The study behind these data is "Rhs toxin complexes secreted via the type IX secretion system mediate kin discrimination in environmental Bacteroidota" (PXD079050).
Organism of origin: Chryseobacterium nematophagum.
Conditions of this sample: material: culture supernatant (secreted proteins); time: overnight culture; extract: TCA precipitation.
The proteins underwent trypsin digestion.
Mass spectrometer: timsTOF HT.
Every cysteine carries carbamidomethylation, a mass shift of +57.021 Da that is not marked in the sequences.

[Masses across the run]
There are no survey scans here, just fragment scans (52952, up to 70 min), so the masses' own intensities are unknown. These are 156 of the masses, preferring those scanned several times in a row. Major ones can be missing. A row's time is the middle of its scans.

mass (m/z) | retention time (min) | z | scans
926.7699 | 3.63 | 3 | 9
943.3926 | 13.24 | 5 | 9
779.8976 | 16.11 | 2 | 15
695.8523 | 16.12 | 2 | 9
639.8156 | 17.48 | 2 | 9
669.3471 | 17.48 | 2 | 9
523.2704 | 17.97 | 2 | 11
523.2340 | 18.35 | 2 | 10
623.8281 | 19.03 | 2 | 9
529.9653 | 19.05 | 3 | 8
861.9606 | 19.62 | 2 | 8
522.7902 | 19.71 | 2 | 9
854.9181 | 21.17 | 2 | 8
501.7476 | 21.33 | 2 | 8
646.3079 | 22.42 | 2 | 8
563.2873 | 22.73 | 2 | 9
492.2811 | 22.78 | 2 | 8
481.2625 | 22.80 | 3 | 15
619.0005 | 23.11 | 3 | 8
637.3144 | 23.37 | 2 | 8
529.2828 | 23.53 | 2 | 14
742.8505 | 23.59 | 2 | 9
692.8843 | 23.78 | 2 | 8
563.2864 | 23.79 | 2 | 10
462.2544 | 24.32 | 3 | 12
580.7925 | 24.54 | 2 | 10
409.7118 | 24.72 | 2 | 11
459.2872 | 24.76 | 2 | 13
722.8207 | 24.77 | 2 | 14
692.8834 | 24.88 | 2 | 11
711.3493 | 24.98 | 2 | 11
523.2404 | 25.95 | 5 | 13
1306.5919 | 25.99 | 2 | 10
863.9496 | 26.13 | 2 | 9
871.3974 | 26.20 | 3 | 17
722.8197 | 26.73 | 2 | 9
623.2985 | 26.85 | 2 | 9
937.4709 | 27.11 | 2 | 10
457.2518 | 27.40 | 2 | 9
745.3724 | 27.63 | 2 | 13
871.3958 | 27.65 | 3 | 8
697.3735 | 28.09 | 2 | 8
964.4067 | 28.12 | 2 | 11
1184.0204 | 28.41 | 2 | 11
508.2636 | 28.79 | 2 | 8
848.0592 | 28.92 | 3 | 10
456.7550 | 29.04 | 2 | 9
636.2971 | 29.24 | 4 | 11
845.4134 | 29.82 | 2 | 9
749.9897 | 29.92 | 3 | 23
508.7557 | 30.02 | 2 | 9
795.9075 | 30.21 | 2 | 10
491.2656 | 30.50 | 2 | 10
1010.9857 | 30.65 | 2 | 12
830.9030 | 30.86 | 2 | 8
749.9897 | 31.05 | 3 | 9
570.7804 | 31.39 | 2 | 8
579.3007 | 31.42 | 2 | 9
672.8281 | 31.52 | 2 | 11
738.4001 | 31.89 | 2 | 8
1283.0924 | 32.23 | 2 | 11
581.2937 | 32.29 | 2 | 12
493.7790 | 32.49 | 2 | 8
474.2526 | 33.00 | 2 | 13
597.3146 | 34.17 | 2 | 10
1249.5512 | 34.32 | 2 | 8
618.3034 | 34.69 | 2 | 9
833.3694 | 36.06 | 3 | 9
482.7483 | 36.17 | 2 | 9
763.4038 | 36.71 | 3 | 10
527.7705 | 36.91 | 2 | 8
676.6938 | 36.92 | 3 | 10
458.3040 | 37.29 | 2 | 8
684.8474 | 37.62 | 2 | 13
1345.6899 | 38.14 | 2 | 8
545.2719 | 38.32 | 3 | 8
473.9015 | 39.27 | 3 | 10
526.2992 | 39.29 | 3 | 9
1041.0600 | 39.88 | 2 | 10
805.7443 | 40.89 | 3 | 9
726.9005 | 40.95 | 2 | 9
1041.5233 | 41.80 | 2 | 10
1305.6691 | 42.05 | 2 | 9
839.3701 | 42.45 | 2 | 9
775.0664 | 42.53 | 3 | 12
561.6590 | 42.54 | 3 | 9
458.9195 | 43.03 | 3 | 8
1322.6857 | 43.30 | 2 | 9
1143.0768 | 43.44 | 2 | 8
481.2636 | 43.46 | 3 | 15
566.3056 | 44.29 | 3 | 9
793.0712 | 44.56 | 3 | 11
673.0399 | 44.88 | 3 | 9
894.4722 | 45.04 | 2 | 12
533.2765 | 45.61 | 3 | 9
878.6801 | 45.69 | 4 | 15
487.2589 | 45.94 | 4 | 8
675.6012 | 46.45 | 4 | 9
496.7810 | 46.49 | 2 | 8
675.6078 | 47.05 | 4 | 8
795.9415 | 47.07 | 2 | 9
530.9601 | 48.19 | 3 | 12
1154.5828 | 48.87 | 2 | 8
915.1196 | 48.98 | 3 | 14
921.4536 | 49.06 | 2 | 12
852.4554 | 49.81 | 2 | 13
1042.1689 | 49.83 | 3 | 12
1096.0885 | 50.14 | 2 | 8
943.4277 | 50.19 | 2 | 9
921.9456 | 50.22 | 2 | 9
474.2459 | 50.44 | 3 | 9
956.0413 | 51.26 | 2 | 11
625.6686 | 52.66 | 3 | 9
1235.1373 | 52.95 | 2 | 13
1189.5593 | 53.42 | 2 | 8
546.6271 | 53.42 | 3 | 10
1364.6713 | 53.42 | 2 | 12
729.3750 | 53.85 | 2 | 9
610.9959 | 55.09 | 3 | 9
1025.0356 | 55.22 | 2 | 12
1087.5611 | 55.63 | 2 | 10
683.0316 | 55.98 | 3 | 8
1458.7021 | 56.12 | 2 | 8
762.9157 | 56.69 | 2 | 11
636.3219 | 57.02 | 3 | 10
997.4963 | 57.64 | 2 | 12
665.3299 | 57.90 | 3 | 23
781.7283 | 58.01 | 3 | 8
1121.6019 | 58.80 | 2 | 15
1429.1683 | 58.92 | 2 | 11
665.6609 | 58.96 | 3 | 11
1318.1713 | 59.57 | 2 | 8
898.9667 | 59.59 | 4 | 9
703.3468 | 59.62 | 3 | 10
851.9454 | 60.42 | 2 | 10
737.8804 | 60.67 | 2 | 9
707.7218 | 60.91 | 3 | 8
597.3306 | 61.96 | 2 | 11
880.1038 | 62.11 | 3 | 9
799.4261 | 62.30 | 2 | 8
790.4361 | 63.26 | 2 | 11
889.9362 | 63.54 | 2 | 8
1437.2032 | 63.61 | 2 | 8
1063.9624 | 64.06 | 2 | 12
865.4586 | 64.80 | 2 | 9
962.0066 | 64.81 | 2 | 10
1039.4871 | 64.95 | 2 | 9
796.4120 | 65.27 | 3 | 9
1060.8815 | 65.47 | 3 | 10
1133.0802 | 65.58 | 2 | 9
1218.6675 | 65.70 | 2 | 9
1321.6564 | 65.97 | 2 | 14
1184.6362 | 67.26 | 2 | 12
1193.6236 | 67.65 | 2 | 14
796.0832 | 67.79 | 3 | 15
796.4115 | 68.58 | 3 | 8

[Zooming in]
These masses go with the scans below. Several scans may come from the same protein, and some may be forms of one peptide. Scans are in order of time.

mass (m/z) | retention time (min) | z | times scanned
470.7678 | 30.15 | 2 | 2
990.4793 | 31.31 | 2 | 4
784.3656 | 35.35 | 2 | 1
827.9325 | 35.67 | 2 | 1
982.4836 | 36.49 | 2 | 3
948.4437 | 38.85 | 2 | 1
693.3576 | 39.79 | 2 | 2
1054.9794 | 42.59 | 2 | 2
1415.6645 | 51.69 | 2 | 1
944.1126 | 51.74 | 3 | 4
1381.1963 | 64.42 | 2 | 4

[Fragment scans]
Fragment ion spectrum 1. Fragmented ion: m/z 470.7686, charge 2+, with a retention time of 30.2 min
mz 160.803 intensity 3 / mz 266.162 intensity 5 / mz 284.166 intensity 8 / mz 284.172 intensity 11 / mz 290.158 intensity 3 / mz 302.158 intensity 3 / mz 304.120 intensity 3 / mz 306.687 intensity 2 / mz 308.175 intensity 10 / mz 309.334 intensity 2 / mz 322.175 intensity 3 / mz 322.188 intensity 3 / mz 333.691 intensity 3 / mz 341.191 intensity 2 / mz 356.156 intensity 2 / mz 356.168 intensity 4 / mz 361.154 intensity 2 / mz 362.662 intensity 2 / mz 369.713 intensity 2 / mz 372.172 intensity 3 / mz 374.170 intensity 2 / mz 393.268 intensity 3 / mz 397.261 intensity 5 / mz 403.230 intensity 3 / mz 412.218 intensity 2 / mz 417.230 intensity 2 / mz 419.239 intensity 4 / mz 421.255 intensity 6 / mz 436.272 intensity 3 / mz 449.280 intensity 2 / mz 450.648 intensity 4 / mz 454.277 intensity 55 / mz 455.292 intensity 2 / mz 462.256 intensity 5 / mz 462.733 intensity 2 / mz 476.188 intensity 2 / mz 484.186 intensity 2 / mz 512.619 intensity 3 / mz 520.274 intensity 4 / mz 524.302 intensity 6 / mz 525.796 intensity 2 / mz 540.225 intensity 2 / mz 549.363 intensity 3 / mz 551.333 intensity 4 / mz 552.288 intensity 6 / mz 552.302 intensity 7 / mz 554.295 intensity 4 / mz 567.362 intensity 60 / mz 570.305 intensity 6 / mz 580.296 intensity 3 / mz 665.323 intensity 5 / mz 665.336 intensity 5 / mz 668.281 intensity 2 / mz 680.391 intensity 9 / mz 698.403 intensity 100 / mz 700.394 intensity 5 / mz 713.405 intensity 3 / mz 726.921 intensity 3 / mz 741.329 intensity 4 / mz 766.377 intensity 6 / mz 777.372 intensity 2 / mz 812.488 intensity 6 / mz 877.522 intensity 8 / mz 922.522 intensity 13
Likeliest peptide: EIMIGIHK
Chance of being right: 99%
From: Glutamate dehydrogenase (D1632_02655, A0A3M7LH66)
Interpreted peaks: 284.172: y2; 454.277: y4; 567.362: y5; 698.403: y6; 374.170: b3; 266.162: y2-H2O; 341.191: y6-NH3^2; 356.168: b3-H2O; 462.256: p-NH3^2; 421.255: int. IGIH

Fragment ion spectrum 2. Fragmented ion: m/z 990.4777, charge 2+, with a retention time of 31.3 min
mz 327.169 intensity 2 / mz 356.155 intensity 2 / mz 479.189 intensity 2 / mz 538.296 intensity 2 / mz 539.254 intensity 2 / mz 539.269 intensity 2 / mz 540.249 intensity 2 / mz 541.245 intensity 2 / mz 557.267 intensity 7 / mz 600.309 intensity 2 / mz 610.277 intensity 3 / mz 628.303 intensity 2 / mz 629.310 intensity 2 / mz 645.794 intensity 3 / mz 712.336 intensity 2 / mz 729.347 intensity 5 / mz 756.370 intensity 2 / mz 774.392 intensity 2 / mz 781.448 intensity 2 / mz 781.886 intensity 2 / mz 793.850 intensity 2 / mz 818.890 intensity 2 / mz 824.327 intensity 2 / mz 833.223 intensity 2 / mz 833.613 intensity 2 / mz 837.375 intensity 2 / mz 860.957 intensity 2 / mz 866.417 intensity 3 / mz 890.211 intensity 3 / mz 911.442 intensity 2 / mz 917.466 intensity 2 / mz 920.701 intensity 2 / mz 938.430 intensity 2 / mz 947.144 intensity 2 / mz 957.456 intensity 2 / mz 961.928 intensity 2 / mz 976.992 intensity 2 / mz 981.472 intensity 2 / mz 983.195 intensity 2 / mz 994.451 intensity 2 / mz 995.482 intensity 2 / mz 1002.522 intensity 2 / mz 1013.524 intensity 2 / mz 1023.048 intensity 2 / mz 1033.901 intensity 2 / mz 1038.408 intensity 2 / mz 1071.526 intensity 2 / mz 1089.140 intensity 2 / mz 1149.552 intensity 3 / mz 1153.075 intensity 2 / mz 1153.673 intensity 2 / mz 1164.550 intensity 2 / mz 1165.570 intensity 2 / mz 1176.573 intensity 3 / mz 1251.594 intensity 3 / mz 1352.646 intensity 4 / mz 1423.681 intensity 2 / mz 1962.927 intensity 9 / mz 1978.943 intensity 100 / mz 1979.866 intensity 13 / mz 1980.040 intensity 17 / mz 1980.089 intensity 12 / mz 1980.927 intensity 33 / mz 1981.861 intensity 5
Likeliest peptide: ASNAGGVATSGLEM(ox)TQNSIR
Chance of being right: 90%
From: Glutamate dehydrogenase (D1632_02655, A0A3M7LH66)
Interpreted peaks: 994.451: y8; 1164.550: y10; 1251.594: y11; 1352.646: y12; 1423.681: y13; 712.336: y13^2; 818.890: y16^2; 911.442: y18^2; 557.267: b7; 628.303: b8; 729.347: b9; 600.309: y5-NH3; 781.886: y15-NH3^2; 539.254: b7-H2O; 540.249: b7-NH3; 981.472: p-H2O^2

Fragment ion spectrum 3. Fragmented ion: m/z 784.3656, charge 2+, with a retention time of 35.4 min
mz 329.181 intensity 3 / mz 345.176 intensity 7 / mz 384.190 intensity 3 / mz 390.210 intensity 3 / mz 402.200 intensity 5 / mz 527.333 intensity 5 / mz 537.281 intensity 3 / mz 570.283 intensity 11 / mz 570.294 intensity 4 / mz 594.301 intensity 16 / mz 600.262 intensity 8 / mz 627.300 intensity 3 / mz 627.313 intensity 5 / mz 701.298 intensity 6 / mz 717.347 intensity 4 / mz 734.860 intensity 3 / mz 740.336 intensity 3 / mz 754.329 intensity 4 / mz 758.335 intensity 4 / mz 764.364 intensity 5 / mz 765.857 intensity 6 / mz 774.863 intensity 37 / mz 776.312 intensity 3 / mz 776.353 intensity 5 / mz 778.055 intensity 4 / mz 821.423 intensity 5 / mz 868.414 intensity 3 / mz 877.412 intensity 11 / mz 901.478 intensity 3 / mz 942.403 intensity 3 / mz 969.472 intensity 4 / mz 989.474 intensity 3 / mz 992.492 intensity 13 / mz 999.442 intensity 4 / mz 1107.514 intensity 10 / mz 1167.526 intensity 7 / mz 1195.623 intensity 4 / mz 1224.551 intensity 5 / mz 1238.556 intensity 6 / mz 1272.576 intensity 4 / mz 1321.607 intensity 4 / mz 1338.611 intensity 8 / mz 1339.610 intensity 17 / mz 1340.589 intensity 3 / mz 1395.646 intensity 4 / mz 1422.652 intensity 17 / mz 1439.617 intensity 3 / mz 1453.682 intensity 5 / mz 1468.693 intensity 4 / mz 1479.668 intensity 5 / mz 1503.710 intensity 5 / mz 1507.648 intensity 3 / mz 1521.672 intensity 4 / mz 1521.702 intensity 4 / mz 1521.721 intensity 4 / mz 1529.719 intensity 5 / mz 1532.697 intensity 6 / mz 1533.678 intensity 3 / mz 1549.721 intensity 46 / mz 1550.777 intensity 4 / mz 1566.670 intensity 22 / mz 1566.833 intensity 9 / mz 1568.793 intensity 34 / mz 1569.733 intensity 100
Likeliest peptide: QVTMN(deam)GNNLGFTGGR as its M+1 isotope
Chance of being right: 70%
Alternative assignments: Q(deam)VTMN(deam)GNNLGFTGGR, 15%
Deamidation and a 13C precursor both add about 1 Da.
From: a variant or close relative of Fibrobacter succinogenes major paralogous domain-containing protein (D1632_06880, A0A3M7LBJ6)
Interpreted peaks, taking the likeliest candidate: 390.210: y4; 537.281: y5; 594.301: y6; 821.423: y8; 992.492: y10; 1107.514: y11; 1238.556: y12; 1339.610: y13; 329.181: b3; 1321.607: y13-H2O; 774.863: p-H2O^2

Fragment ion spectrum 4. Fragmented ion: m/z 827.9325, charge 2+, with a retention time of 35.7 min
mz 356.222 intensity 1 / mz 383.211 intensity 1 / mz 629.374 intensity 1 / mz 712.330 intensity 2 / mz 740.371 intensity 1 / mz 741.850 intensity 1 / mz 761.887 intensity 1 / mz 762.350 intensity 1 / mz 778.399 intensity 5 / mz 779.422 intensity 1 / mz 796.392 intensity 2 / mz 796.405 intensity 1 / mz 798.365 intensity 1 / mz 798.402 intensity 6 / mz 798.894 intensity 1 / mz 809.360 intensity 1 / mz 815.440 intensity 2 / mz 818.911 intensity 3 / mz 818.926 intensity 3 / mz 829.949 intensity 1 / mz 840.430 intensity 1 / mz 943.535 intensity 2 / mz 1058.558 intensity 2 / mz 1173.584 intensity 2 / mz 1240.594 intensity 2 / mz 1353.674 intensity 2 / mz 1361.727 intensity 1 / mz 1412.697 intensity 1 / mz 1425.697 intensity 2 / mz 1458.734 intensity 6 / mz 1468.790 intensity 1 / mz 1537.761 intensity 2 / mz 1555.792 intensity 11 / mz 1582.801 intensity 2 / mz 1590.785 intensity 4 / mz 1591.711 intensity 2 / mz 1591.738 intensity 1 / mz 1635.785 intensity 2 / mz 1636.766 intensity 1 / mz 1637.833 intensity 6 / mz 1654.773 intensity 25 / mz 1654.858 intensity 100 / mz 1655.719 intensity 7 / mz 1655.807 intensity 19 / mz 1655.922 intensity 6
Likeliest peptide: VPWVDDKGEIQVNR
Chance of being right: 99%
From: Glutamate dehydrogenase (D1632_02655, A0A3M7LH66)
Interpreted peaks: 629.374: y5; 815.440: y7; 943.535: y8; 1058.558: y9; 1173.584: y10; 1458.734: y12; 1555.792: y13; 778.399: y13^2; 383.211: b3; 712.330: b6; 840.430: b7; 818.926: p-H2O^2; 1654.858: p

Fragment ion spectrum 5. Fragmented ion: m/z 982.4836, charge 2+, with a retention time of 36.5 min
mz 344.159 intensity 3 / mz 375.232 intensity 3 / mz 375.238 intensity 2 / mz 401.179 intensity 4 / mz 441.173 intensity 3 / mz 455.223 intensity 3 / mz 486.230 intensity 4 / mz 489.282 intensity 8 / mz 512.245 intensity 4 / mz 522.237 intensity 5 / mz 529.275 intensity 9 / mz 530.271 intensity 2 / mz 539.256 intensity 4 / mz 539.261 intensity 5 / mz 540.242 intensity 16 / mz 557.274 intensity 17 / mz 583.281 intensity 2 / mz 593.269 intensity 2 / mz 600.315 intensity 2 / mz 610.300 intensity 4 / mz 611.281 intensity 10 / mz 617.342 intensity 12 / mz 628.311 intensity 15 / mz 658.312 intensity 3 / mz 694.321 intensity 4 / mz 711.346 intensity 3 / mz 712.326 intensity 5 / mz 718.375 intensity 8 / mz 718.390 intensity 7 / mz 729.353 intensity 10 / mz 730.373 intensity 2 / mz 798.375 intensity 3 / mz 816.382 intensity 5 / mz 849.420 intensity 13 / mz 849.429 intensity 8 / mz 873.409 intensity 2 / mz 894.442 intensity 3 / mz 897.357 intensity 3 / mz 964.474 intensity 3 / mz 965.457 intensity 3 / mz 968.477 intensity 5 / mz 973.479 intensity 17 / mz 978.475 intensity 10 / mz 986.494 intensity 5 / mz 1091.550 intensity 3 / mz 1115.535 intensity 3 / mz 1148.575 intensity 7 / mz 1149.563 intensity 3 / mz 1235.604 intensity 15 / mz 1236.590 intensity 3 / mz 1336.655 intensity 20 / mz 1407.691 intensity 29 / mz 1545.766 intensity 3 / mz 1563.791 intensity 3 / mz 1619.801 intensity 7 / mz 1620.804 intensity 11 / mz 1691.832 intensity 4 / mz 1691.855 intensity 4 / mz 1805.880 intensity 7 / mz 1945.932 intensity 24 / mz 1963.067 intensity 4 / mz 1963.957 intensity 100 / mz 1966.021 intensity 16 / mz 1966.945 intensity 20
Compared with scan 2, this peptide measures about 15.99 Da lighter. Recurring here: scan 2's b7, b8 and b9. Moved by the same mass: scan 2's y8 to 978.475, y10 to 1148.575, y11 to 1235.604, y12 to 1336.655, y13 to 1407.691.
Likeliest peptide: ASNAGGVATSGLEMTQNSIR
Chance of being right: 99%
From: Glutamate dehydrogenase (D1632_02655, A0A3M7LH66)
Interpreted peaks: 375.232: y3; 489.282: y4; 617.342: y5; 718.390: y6; 849.429: y7; 978.475: y8; 1091.550: y9; 1148.575: y10; 1235.604: y11; 1336.655: y12; 1407.691: y13; 1563.791: y15; 1620.804: y16; 1691.832: y17; 1805.880: y18; 344.159: b4; 401.179: b5; 557.274: b7; 628.311: b8; 729.353: b9; 816.382: b10; 873.409: b11; 986.494: b12; 1115.535: b13; 600.315: y5-NH3; 1545.766: y15-H2O; 894.442: y18-H2O^2; 441.173: b6-NH3; 539.256: b7-H2O; 540.242: b7-NH3; 610.300: b8-H2O; 611.281: b8-NH3; 711.346: b9-H2O; 712.326: b9-NH3; 798.375: b10-H2O; 968.477: b12-H2O; 529.275: a7; 973.479: p-H2O^2; 1963.957: p

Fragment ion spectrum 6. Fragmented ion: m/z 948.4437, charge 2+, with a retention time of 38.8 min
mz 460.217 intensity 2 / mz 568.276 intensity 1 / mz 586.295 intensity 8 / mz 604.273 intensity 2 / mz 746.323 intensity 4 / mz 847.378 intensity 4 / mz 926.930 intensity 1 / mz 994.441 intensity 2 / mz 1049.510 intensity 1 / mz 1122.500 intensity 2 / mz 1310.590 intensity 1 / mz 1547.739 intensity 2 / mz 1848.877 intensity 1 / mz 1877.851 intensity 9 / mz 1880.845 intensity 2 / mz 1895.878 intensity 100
Likeliest peptide: PTNFGSGLQFTCPGNGNK
Chance of being right: 75%
Alternative assignments: PTNFGSGIQFTCPGNGNK, 15%
The sequence fits with Ile and with Leu.
From: Fibrobacter succinogenes major paralogous domain-containing protein (D1632_06880, A0A3M7LBJ6)
Interpreted peaks, taking the likeliest candidate: 586.295: y6; 746.323: y7; 847.378: y8; 994.441: y9; 1122.500: y10; 460.217: b4; 604.273: b6; 1049.510: b10; 1310.590: b12; 1895.878: p

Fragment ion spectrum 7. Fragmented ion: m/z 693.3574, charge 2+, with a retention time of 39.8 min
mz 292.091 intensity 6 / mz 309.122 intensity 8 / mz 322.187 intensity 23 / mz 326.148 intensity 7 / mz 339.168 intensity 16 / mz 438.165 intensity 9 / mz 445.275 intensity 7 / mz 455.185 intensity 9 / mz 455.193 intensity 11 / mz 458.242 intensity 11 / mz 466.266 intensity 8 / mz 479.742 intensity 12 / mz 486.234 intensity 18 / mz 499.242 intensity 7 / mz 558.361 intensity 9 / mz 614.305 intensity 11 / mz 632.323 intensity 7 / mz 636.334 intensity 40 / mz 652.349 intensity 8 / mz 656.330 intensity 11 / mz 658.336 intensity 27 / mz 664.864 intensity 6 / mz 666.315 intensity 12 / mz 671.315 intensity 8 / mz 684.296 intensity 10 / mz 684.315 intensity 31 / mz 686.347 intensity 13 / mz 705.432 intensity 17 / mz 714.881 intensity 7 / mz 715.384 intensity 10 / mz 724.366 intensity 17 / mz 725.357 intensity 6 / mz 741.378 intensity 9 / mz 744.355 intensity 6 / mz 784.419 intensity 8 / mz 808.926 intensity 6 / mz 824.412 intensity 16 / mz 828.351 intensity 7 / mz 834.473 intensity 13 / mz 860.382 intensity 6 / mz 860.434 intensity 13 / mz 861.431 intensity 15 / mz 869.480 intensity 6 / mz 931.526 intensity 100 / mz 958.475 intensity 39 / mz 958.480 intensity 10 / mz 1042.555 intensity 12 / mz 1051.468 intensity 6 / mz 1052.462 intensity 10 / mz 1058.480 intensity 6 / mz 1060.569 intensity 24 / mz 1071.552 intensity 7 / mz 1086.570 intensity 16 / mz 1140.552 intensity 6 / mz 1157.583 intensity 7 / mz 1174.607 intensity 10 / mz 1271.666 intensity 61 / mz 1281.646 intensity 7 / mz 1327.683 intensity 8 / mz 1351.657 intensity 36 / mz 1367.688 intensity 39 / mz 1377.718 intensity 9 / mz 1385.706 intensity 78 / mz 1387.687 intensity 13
Likeliest peptide: NPNEPEFLQAVK
Chance of being right: 99%
From: Glutamate dehydrogenase (D1632_02655, A0A3M7LH66)
Interpreted peaks: 445.275: y4; 558.361: y5; 705.432: y6; 834.473: y7; 931.526: y8; 466.266: y8^2; 1060.569: y9; 1174.607: y10; 1271.666: y11; 636.334: y11^2; 326.148: b3; 455.185: b4; 828.351: b7; 1042.555: y9-H2O; 1157.583: y10-NH3; 309.122: b3-NH3; 438.165: b4-NH3; 1052.462: b9-NH3; 1385.706: p; 686.347: int. PEFLQA

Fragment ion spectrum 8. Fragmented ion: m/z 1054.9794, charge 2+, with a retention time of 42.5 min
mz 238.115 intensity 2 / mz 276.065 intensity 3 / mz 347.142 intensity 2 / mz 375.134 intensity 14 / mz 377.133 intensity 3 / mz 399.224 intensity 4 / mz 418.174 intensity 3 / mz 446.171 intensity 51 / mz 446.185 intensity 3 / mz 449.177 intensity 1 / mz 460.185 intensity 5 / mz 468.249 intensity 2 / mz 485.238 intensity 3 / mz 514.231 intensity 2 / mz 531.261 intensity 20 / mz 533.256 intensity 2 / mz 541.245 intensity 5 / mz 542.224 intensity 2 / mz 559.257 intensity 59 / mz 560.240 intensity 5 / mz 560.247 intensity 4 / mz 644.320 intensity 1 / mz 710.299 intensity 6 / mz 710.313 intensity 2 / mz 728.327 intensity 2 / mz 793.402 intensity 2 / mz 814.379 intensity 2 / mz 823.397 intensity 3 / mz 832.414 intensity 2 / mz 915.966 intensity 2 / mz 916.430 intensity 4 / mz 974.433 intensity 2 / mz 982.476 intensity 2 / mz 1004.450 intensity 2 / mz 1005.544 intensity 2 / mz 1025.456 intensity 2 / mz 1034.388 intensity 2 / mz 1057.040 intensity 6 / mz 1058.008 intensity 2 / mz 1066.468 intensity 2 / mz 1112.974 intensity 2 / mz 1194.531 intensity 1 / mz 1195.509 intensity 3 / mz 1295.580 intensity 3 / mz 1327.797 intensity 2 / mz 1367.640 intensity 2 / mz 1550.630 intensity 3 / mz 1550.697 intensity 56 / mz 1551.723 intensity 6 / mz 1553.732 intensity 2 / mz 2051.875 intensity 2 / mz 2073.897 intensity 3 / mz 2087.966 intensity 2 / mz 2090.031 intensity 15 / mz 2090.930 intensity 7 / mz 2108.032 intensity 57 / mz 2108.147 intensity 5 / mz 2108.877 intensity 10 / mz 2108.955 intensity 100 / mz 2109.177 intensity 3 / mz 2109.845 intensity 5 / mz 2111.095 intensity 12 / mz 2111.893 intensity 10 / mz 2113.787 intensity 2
Likeliest peptide: CDVAIPSATQNELDFDDAK
Chance of being right: 99%
From: Glutamate dehydrogenase (D1632_02655, A0A3M7LH66)
Interpreted peaks: 710.299: y6; 1066.468: y9; 1194.531: y10; 1295.580: y11; 1550.697: y14; 276.065: b2; 375.134: b3; 446.171: b4; 559.257: b5; 814.379: b8; 541.245: b5-H2O; 347.142: a3; 418.174: a4; 531.261: a5; 2108.955: p; 399.224: int. DVAI; 485.238: int. QNEL

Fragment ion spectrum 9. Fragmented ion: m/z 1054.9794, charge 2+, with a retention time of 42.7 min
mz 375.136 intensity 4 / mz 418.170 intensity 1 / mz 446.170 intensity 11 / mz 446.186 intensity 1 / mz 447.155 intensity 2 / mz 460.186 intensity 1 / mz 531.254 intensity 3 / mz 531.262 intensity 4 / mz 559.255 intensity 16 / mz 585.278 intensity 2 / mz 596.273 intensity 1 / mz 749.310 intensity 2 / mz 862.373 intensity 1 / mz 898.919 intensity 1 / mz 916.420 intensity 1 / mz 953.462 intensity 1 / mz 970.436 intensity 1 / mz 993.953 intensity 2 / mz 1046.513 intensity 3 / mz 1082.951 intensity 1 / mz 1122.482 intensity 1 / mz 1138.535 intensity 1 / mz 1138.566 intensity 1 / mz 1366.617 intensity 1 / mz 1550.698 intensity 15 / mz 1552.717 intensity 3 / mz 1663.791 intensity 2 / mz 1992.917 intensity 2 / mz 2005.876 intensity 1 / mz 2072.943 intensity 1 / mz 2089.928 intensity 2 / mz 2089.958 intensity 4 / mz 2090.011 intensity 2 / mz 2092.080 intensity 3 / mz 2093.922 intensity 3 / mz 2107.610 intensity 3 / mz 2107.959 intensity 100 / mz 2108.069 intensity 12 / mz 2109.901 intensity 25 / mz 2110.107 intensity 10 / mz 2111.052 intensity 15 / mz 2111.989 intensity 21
Same precursor as scan 8 and at about the same time. The peaks in common include scan 8's b3, b4, b5 and y14.
Likeliest peptide: CDVAIPSATQNELDFDDAK
Chance of being right: 60%
Alternative assignments: something else, 40%
From: Glutamate dehydrogenase (D1632_02655, A0A3M7LH66), if the peptide is right
Interpreted peaks: 1366.617: y12; 1550.698: y14; 1663.791: y15; 375.136: b3; 446.170: b4; 559.255: b5; 531.262: a5

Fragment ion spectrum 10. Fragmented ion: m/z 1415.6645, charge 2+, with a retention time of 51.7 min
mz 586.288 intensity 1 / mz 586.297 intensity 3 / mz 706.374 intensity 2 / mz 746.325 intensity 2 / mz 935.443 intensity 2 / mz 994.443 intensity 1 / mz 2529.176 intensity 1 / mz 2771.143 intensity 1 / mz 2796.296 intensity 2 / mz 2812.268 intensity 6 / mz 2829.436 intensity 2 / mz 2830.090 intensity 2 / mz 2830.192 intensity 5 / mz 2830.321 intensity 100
Likeliest peptide: STIGTFVNDPTNFGSGLQFTCPGNGNK
Chance of being right: 30%
Alternative assignments: STIGTFVNDPTNFGSGIQFTCPGNGNK, 30%; something else, 40%
The sequence fits with Ile and with Leu.
From: Fibrobacter succinogenes major paralogous domain-containing protein (D1632_06880, A0A3M7LBJ6), if the peptide is right
Interpreted peaks, taking the likeliest candidate: 586.297: y6; 746.325: y7; 994.443: y9; 2529.176: y24; 706.374: b7; 935.443: b9; 2830.321: p

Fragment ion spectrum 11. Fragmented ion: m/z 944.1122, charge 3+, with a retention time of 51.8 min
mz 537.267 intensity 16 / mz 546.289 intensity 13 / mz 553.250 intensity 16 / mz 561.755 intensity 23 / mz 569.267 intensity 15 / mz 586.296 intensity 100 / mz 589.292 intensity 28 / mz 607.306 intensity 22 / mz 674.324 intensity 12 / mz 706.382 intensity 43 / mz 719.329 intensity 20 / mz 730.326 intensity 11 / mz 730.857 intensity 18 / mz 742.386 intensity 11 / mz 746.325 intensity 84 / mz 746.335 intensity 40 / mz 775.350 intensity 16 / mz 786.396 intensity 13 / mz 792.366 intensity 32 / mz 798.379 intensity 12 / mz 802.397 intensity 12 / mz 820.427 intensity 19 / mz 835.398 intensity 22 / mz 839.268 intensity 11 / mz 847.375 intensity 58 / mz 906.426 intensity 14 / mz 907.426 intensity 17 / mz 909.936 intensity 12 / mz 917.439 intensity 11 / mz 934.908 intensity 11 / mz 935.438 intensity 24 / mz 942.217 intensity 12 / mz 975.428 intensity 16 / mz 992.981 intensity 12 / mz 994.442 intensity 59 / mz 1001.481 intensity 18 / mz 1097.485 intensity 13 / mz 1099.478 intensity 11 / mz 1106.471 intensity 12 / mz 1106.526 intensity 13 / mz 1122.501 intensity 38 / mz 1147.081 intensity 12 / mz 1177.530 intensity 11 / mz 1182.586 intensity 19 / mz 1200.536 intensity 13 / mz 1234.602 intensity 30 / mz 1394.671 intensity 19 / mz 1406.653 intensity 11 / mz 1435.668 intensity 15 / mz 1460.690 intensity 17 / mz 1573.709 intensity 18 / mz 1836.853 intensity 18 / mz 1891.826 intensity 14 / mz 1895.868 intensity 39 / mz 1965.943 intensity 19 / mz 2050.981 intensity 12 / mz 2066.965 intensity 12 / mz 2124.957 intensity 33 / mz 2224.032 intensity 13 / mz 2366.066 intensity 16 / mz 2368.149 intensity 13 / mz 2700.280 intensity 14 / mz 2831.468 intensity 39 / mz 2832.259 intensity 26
Likeliest peptide: STIGTFVNDPTNFGSGLQFTCPGNGNK
Chance of being right: 45%
Alternative assignments: STIGTFVNDPTNFGSGIQFTCPGNGNK, 45%
The sequence fits with Ile and with Leu.
From: Fibrobacter succinogenes major paralogous domain-containing protein (D1632_06880, A0A3M7LBJ6)
Interpreted peaks, taking the likeliest candidate: 586.296: y6; 746.325: y7; 847.375: y8; 994.442: y9; 1122.501: y10; 561.755: y10^2; 792.366: y15^2; 1895.868: y18; 2124.957: y20; 2224.032: y21; 607.306: b6; 706.382: b7; 820.427: b8; 935.438: b9; 1394.671: b13; 1836.853: b18; 569.267: y6-NH3; 553.250: y10-NH3^2; 1177.530: y22-NH3^2; 589.292: b6-H2O; 802.397: b8-H2O; 917.439: b9-H2O; 1965.943: b19-H2O; 2066.965: b20-H2O

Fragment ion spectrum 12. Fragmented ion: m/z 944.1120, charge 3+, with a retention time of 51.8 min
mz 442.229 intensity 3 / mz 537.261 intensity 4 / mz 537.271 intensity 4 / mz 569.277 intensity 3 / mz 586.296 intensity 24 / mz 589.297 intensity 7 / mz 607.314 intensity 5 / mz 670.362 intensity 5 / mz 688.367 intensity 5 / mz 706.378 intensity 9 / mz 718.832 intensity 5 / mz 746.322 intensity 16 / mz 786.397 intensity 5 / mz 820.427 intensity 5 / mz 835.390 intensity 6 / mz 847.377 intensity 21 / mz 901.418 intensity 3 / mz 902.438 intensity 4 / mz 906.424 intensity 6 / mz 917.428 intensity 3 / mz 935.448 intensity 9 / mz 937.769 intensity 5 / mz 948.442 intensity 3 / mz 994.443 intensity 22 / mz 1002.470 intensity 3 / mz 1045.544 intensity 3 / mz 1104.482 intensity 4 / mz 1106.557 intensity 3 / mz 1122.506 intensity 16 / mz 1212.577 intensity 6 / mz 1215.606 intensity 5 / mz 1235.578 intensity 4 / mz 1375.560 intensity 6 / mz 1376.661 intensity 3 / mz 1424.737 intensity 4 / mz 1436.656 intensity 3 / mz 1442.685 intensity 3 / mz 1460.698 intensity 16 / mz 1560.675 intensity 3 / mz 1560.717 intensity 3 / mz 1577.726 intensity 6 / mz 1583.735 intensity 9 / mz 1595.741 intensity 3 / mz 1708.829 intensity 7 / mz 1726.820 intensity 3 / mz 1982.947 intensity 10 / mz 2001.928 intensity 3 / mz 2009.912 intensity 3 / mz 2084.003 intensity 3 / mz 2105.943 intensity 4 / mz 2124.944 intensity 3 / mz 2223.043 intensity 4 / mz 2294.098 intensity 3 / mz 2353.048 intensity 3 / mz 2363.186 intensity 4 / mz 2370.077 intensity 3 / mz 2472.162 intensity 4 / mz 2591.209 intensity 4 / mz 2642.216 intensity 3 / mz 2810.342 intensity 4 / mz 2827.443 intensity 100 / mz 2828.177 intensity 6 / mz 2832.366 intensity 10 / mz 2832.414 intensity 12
Likeliest peptide: STIGTFVNDPTNFGSGLQFTCPGNGNK
Chance of being right: 50%
Alternative assignments: STIGTFVNDPTNFGSGIQFTCPGNGNK, 50%
The sequence fits with Ile and with Leu.
From: Fibrobacter succinogenes major paralogous domain-containing protein (D1632_06880, A0A3M7LBJ6)
Interpreted peaks, taking the likeliest candidate: 586.296: y6; 746.322: y7; 847.377: y8; 994.443: y9; 1122.506: y10; 1235.578: y11; 1436.656: y14; 718.832: y14^2; 1583.735: y15; 948.442: y18^2; 2124.944: y20; 2472.162: y23; 2642.216: y25; 607.314: b6; 706.378: b7; 820.427: b8; 935.448: b9; 1595.741: b16; 1708.829: b17; 569.277: y6-NH3; 1104.482: y10-H2O; 2353.048: y22-H2O; 442.229: b5-H2O; 589.297: b6-H2O; 688.367: b7-H2O; 917.428: b9-H2O; 1376.661: b13-H2O; 1577.726: b16-H2O

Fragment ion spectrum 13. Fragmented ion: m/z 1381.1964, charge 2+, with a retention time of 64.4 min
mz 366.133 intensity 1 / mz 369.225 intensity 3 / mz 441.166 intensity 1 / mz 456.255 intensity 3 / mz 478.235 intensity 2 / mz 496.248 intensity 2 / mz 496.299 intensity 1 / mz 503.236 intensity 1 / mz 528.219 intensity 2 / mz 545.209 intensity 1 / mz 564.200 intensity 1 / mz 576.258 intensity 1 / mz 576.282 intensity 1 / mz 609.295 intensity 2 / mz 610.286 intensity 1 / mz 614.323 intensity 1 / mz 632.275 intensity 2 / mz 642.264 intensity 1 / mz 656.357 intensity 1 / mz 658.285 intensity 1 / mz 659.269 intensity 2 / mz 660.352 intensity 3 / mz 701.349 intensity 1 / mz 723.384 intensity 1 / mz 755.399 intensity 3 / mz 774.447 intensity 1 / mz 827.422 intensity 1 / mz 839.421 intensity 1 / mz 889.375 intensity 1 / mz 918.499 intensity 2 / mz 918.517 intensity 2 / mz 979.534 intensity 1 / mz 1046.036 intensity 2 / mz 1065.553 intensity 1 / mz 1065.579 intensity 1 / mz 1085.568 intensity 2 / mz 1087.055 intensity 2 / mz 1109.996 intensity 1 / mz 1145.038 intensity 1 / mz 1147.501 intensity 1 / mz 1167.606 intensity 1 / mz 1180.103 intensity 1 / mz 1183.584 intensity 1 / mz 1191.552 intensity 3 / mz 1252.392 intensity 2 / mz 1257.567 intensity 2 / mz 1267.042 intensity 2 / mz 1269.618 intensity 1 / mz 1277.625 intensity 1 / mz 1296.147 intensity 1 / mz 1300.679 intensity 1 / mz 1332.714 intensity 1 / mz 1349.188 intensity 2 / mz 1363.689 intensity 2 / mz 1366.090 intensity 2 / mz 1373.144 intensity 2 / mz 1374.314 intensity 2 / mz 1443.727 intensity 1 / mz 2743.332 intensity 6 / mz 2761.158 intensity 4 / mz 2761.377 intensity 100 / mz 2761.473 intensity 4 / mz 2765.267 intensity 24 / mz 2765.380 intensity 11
Likeliest peptide: IGM(ox)GTNSPDPSAILDLTSTTLGFSPPR
Chance of being right: 60%
Alternative assignments: something else, 40%
From: Fibrobacter succinogenes major paralogous domain-containing protein (D1632_06880, A0A3M7LBJ6), if the peptide is right
Interpreted peaks: 369.225: y3; 456.255: y4; 660.352: y6; 1296.147: y25^2; 889.375: b9; 1257.567: b13; 659.269: b7-H2O; 1349.188: p-CH4SO^2; 2761.377: p

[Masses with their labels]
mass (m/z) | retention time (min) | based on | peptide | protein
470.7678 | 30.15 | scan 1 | EIMIGIHK | Glutamate dehydrogenase (A0A3M7LH66)
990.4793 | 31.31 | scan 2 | ASNAGGVATSGLEM(ox)TQNSIR | Glutamate dehydrogenase (A0A3M7LH66)
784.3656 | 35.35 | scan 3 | QVTMN(deam)GNNLGFTGGR as its M+1 isotope (uncertain) | a variant or close relative of Fibrobacter succinogenes major paralogous domain-containing protein (A0A3M7LBJ6)
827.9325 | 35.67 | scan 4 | VPWVDDKGEIQVNR | Glutamate dehydrogenase (A0A3M7LH66)
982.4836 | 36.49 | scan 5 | ASNAGGVATSGLEMTQNSIR | Glutamate dehydrogenase (A0A3M7LH66)
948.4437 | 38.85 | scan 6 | PTNFGSGLQFTCPGNGNK (I or L uncertain) | Fibrobacter succinogenes major paralogous domain-containing protein (A0A3M7LBJ6)
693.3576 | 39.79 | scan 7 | NPNEPEFLQAVK | Glutamate dehydrogenase (A0A3M7LH66)
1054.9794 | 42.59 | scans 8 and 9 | CDVAIPSATQNELDFDDAK | Glutamate dehydrogenase (A0A3M7LH66)
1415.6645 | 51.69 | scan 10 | STIGTFVNDPTNFGSGLQFTCPGNGNK (only a guess) | Fibrobacter succinogenes major paralogous domain-containing protein (A0A3M7LBJ6), if the peptide is right
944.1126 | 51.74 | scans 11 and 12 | STIGTFVNDPTNFGSGLQFTCPGNGNK (I or L uncertain) | Fibrobacter succinogenes major paralogous domain-containing protein (A0A3M7LBJ6)
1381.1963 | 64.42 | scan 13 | IGM(ox)GTNSPDPSAILDLTSTTLGFSPPR (uncertain) | Fibrobacter succinogenes major paralogous domain-containing protein (A0A3M7LBJ6), if the peptide is right

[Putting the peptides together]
- Scans 1, 2, 4, 5, 7 and 8: 5 peptides of Glutamate dehydrogenase (D1632_02655, A0A3M7LH66). These scans cover residues 21-32, 68-81, 319-337, 375-394 and 408-415 of its 452 residues. Scan 9 may belong here too.
- Scans 3, 6, 11 and 12: 3 peptides of Fibrobacter succinogenes major paralogous domain-containing protein (D1632_06880, A0A3M7LBJ6) or of its close relatives. Scans 10 and 13 may belong here too.